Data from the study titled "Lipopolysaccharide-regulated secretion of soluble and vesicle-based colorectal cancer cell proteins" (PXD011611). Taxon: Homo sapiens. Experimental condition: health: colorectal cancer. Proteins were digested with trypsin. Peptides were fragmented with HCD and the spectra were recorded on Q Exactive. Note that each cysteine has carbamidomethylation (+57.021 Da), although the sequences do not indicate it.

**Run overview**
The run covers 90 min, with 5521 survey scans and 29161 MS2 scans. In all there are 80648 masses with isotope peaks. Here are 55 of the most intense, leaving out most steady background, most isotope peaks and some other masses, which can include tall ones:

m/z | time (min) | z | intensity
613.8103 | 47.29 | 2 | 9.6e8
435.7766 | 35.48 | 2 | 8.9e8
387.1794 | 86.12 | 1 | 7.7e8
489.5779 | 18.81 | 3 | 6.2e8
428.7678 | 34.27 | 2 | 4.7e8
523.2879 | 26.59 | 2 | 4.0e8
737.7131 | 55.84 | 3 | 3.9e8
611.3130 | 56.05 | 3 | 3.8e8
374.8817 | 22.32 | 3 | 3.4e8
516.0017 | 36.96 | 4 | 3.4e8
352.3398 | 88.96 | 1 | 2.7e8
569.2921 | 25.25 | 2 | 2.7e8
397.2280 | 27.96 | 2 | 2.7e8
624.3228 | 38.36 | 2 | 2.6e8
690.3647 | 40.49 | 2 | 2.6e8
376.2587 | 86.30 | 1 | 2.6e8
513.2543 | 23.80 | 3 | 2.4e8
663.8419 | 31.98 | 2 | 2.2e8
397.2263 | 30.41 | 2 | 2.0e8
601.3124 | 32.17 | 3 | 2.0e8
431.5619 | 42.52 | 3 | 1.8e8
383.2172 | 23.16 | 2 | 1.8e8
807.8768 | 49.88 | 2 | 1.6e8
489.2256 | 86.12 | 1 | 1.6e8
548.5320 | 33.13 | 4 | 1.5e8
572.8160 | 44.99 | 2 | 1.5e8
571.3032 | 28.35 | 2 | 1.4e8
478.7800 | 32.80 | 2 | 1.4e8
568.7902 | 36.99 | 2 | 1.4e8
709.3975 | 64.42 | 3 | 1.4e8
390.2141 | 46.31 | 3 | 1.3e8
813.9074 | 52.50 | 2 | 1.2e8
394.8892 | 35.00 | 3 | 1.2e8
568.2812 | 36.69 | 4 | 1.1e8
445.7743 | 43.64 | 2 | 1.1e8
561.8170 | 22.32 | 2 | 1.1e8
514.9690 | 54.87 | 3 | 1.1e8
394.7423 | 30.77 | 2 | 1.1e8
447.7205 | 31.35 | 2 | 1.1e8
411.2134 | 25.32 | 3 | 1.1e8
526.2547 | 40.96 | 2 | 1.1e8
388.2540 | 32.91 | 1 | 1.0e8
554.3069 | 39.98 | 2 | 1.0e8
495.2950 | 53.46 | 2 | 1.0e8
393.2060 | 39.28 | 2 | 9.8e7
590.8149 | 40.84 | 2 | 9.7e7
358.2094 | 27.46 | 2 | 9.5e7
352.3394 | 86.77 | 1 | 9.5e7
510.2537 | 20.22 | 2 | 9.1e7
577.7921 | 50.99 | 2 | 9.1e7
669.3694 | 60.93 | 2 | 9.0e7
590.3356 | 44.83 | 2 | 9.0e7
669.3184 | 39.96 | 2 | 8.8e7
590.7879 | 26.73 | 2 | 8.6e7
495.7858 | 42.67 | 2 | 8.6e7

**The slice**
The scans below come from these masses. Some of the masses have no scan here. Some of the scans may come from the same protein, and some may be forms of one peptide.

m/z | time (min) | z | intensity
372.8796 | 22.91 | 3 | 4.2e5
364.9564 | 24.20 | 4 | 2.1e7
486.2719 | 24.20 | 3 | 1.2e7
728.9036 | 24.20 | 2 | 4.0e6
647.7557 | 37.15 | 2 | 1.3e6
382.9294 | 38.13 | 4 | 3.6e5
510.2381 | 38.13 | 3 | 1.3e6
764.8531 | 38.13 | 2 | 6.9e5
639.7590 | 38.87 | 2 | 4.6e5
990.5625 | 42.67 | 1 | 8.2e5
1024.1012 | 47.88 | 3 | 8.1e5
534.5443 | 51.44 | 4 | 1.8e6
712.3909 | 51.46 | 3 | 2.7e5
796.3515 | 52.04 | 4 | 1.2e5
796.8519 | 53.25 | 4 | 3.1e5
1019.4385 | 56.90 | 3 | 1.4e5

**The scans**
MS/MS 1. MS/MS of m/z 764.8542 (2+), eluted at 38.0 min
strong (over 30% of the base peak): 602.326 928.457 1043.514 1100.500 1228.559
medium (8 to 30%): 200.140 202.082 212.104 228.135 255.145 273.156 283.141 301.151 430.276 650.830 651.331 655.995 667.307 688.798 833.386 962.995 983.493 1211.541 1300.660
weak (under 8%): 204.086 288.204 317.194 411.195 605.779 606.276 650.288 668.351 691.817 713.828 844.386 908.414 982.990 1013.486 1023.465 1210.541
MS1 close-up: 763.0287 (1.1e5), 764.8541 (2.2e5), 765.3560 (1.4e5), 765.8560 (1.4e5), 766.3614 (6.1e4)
Explained peaks: 317.194 -> y3, 430.276 -> y4, 602.326 -> y6, 928.457 -> y8, 1100.500 -> y10, 1228.559 -> y11, 202.082 -> b3, 301.151 -> b4, 1210.541 -> y11-H2O, 1211.541 -> y11-NH3, 605.779 -> y11-H2O++, 606.276 -> y11-NH3++, 283.141 -> b4-H2O, 411.195 -> b5-H2O, 273.156 -> a4, 200.140 -> VQ-CO internal, 228.135 -> VQ internal
Shortlist:
1) GGSVQGDYYGDLAAR (confidence 99%)
Protein: Melanoma-derived growth regulatory protein (MIA, Q16674)

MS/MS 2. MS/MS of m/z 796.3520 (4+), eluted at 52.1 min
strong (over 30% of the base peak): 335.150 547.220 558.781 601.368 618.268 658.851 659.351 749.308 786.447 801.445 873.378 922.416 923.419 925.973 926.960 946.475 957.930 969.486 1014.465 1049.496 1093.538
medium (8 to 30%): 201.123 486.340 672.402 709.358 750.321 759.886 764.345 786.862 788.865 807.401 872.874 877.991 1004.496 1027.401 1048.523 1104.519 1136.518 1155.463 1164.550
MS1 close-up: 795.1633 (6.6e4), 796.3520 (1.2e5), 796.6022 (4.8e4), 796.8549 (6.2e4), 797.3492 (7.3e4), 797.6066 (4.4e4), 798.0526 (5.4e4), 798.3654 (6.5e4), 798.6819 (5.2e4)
Explained peaks: 335.150 -> y2, 547.220 -> y4, 618.268 -> y5, 749.308 -> y6, 1027.401 -> y8, 1155.463 -> y9, 872.874 -> b15++, 922.416 -> b16++, 957.930 -> b17++, 1014.465 -> b18++, 873.378 -> b15++ iso1
Shortlist:
1) KLCADQECSHPISM[+15.9949]AVALQDYMAPDCR (confidence 90%)
Protein: Melanoma-derived growth regulatory protein (MIA, Q16674)

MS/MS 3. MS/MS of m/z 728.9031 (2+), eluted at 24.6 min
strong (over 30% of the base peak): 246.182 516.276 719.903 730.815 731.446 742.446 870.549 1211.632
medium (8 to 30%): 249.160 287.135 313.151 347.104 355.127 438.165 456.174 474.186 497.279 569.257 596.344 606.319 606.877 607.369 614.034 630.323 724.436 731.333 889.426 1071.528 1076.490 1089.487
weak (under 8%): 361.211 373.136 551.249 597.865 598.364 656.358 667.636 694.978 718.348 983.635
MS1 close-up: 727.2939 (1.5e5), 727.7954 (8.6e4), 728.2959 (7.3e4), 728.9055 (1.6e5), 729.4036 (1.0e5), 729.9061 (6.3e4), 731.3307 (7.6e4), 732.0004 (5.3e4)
Explained peaks: 246.182 -> y2, 361.211 -> y3, 742.446 -> y7, 870.549 -> y8, 983.635 -> y9, 606.877 -> y11++, 373.136 -> b3, 474.186 -> b4, 1211.632 -> b11, 606.319 -> b11++, 724.436 -> y7-H2O, 597.865 -> y11-H2O++, 598.364 -> y11-NH3++, 355.127 -> b3-H2O, 456.174 -> b4-H2O, 569.257 -> b5-H2O, 719.903 -> prec-H2O++, 596.344 -> PGKVDV internal
Shortlist:
1) EDQTLKPGKVDVK (confidence 99%)
Protein: Melanoma-derived growth regulatory protein (MIA, Q16674)

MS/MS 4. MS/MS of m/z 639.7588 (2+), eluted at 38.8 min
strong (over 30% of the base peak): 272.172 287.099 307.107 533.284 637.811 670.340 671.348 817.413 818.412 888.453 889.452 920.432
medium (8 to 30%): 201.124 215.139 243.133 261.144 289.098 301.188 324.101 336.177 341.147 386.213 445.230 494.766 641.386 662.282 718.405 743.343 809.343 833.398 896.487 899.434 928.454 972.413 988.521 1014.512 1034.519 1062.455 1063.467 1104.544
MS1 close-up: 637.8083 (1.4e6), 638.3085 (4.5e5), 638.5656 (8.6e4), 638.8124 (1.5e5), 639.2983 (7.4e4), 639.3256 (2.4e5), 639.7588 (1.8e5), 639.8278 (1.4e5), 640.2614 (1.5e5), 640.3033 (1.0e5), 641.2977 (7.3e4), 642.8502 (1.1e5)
Explained peaks: 307.107 -> y2, 1062.455 -> y7, 662.282 -> b5, 809.343 -> b6, 972.413 -> b7, 289.098 -> y2-H2O, 1063.467 -> y7 iso1
Shortlist:
1) TDKW[+15.9949]DFYCQ (confidence 40%)
2) something else (confidence 60%)
Protein: Melanoma-derived growth regulatory protein (MIA, Q16674), if the peptide is right

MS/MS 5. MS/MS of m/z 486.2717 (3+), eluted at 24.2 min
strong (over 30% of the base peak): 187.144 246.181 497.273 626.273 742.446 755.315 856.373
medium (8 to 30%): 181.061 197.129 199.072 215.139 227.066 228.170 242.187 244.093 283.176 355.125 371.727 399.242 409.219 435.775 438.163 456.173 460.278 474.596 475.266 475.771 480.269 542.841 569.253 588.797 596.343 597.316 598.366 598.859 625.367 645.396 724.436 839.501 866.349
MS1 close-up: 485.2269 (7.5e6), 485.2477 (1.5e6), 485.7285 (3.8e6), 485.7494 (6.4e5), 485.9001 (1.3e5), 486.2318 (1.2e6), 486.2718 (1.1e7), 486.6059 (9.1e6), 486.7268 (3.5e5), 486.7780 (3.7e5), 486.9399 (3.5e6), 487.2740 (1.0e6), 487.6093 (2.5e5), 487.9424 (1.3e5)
Explained peaks: 246.181 -> y2, 460.278 -> y4, 645.396 -> y6, 742.446 -> y7, 371.727 -> y7++, 435.775 -> y8++, 542.841 -> y10++, 228.170 -> y2-H2O, 724.436 -> y7-H2O, 227.066 -> b2-H2O, 355.125 -> b3-H2O, 456.173 -> b4-H2O, 569.253 -> b5-H2O, 597.316 -> b11-H2O++, 480.269 -> prec-H2O+++, 187.144 -> TL-CO internal, 197.129 -> TL-H2O internal, 215.139 -> TL internal, 242.187 -> LK internal, 244.093 -> DQ internal, 283.176 -> KPG internal, 497.273 -> PGKVD internal, 596.343 -> PGKVDV internal
Shortlist:
1) EDQTLKPGKVDVK (confidence 99%)
Protein: Melanoma-derived growth regulatory protein (MIA, Q16674)

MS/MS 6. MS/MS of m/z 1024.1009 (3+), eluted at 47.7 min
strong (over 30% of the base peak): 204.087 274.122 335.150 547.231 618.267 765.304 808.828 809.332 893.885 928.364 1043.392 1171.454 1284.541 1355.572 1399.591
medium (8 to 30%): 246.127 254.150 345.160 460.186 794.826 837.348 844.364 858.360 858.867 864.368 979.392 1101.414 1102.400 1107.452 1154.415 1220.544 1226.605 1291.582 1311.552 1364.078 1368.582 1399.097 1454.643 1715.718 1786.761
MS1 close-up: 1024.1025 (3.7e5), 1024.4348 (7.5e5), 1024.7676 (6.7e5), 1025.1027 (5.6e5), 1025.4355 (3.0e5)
Compared with scan 2, the neutral mass is about 112.10 Da lighter. Recurring here: scan 2's y2, y4 and y5.
Explained peaks: 335.150 -> y2, 547.231 -> y4, 618.267 -> y5, 765.304 -> y6, 928.364 -> y7, 1043.392 -> y8, 1171.454 -> y9, 1284.541 -> y10, 1355.572 -> y11, 1454.643 -> y12, 1399.097 -> y24++, 274.122 -> b2, 345.160 -> b3, 460.186 -> b4, 1101.414 -> b9, 1311.552 -> b11, 808.828 -> b14++, 1715.718 -> b15, 858.360 -> b15++, 1786.761 -> b16, 893.885 -> b16++, 1368.582 -> b24++, 864.368 -> y7-CH4SO, 979.392 -> y8-CH4SO, 1107.452 -> y9-CH4SO, 1154.415 -> y9-NH3, 1220.544 -> y10-CH4SO, 1291.582 -> y11-CH4SO, 246.127 -> a2, 809.332 -> b14++ iso1, 858.867 -> b15++ iso1, 1399.591 -> y24++ iso1
Shortlist:
1) LCADQECSHPISM[+15.9949]AVALQDYM[+15.9949]APDCR (confidence 99%)
Protein: Melanoma-derived growth regulatory protein (MIA, Q16674)

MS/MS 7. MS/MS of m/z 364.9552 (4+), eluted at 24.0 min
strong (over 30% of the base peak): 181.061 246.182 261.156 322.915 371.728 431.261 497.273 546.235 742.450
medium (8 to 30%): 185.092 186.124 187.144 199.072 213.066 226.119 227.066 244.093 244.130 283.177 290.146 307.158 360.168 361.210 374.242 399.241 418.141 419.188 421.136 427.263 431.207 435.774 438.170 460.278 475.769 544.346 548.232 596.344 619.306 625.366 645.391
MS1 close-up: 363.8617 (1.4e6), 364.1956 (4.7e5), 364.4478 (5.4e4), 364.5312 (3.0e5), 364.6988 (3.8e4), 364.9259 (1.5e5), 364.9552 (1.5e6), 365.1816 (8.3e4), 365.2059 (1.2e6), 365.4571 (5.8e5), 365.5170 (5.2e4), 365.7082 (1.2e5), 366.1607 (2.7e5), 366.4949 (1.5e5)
Same neutral mass as scan 3, in a different charge state. Shared peaks include that scan's y2, y3 and y7.
Explained peaks: 246.182 -> y2, 361.210 -> y3, 460.278 -> y4, 645.391 -> y6, 742.450 -> y7, 371.728 -> y7++, 435.774 -> y8++, 427.263 -> y8-NH3++, 227.066 -> b2-H2O, 283.177 -> KPG internal, 497.273 -> PGKVD internal, 596.344 -> PGKVDV internal
Shortlist:
1) EDQTLKPGKVDVK (confidence 99%)
Protein: Melanoma-derived growth regulatory protein (MIA, Q16674)
Looks chimeric with: KCAADLGLNK/3 at m/z 363.86, with 261.156 -> y2, 360.168 -> b3, 374.242 -> y3, 431.207 -> b4, 431.261 -> y4, 544.346 -> y5, 546.235 -> b5

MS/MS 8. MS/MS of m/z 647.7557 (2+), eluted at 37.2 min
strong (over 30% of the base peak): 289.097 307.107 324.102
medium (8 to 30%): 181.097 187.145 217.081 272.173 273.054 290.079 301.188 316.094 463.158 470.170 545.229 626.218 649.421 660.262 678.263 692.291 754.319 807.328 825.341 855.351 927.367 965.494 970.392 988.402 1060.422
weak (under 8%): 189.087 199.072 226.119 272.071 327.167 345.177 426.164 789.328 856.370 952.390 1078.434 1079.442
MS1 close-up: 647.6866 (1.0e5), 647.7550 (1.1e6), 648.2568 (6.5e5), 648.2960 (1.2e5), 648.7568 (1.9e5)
Explained peaks: 307.107 -> y2, 470.170 -> y3, 1078.434 -> y7, 217.081 -> b2, 345.177 -> b3, 678.263 -> b5, 825.341 -> b6, 988.402 -> b7, 289.097 -> y2-H2O, 290.079 -> y2-NH3, 1060.422 -> y7-H2O, 199.072 -> b2-H2O, 327.167 -> b3-H2O, 545.229 -> b4-H2O, 660.262 -> b5-H2O, 807.328 -> b6-H2O, 970.392 -> b7-H2O, 189.087 -> a2, 324.102 -> YC internal, 426.164 -> DFY internal, 1079.442 -> y7 iso1
Shortlist:
1) TDKW[+31.9898]DFYCQ (confidence 90%)
Protein: Melanoma-derived growth regulatory protein (MIA, Q16674)

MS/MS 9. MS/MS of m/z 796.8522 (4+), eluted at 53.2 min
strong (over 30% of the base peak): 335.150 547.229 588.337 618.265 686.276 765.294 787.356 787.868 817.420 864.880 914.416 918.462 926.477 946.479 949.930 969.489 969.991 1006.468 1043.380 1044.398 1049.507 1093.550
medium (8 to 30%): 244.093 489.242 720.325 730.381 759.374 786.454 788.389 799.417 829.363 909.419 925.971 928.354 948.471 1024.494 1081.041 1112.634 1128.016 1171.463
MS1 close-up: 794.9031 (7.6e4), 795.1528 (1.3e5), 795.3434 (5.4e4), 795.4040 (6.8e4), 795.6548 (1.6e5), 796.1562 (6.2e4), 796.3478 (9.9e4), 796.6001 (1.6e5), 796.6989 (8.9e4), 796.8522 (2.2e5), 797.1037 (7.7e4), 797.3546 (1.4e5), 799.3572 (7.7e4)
Explained peaks: 335.150 -> y2, 547.229 -> y4, 618.265 -> y5, 765.294 -> y6, 928.354 -> y7, 1043.380 -> y8, 1171.463 -> y9, 720.325 -> b12++, 829.363 -> b14++, 864.880 -> b15++, 914.416 -> b16++, 949.930 -> b17++, 1006.468 -> b18++, 1128.016 -> b20++, 244.093 -> DQ internal
Shortlist:
1) KLCADQECSHPISMAVALQDYM[+15.9949]APDCR picked at isotope +2 (confidence 90%)
Protein: Melanoma-derived growth regulatory protein (MIA, Q16674)

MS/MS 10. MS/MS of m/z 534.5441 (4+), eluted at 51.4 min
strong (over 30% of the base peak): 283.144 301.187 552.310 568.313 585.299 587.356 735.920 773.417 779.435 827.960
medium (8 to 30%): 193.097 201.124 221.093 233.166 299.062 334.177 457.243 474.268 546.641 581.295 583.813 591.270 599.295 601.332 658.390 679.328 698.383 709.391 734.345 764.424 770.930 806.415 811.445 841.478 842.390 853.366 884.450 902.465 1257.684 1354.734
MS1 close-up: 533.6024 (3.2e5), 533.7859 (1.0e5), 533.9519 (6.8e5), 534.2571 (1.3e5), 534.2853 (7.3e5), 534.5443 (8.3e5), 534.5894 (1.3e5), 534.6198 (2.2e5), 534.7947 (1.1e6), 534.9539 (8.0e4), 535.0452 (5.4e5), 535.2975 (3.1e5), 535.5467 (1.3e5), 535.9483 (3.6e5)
Explained peaks: 301.187 -> y3, 735.920 -> y13++, 779.435 -> y14++, 827.960 -> y15++, 552.310 -> y15+++, 601.332 -> y16+++, 334.177 -> b3, 734.345 -> b7-H2O
Shortlist:
1) LGYFPSSIVREDQTLKPGK (confidence 90%)
Protein: Melanoma-derived growth regulatory protein (MIA, Q16674)
Looks chimeric with: NKLNDLEDALQQAK/3 at m/z 533.95, with 474.268 -> y4, 585.299 -> b5, 587.356 -> y5, 658.390 -> y6, 698.383 -> b6, 773.417 -> y7, 902.465 -> y8

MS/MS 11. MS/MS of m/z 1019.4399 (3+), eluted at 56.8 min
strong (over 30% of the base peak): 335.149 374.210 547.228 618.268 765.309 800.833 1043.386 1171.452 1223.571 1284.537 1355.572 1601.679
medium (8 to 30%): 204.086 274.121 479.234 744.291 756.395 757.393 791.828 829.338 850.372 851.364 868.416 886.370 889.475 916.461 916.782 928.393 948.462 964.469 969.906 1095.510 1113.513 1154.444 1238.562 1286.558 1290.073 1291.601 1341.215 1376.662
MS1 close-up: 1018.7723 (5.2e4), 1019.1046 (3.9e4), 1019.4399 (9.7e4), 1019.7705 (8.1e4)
Explained peaks: 335.149 -> y2, 547.228 -> y4, 618.268 -> y5, 765.309 -> y6, 1043.386 -> y8, 1171.452 -> y9, 1284.537 -> y10, 1355.572 -> y11, 274.121 -> b2, 800.833 -> b14++, 850.372 -> b15++, 1154.444 -> y9-NH3, 791.828 -> b14-H2O++
Shortlist:
1) LCADQECSHPISMAVALQDYM[+15.9949]APDCR picked at isotope +2 (confidence 90%)
Protein: Melanoma-derived growth regulatory protein (MIA, Q16674)

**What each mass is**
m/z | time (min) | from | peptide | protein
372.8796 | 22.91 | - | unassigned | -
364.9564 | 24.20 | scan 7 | EDQTLKPGKVDVK | MIA
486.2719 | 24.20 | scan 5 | EDQTLKPGKVDVK | MIA
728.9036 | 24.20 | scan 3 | EDQTLKPGKVDVK | MIA
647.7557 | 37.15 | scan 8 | TDKW[+31.9898]DFYCQ | MIA
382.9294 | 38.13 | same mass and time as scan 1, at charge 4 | GGSVQGDYYGDLAAR | MIA
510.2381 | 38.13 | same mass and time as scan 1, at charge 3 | GGSVQGDYYGDLAAR | MIA
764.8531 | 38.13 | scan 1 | GGSVQGDYYGDLAAR | MIA
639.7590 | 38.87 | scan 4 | TDKW[+15.9949]DFYCQ (only a guess) | MIA, if the peptide is right
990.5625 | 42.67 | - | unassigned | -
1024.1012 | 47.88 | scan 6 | LCADQECSHPISM[+15.9949]AVALQDYM[+15.9949]APDCR | MIA
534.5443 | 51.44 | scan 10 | LGYFPSSIVREDQTLKPGK | MIA
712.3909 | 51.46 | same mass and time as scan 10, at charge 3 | LGYFPSSIVREDQTLKPGK | MIA
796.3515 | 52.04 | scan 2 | KLCADQECSHPISM[+15.9949]AVALQDYMAPDCR | MIA
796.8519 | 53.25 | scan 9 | KLCADQECSHPISMAVALQDYM[+15.9949]APDCR picked at isotope +2 | MIA
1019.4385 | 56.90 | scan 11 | LCADQECSHPISMAVALQDYM[+15.9949]APDCR picked at isotope +2 | MIA

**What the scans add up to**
- Scans 1, 2, 3, 5, 6, 7, 8, 9, 10 and 11: 6 peptides of Melanoma-derived growth regulatory protein (MIA, Q16674). These scans cover residues 34-60 and 85-131 of its 131 residues. Scan 4 may belong here too.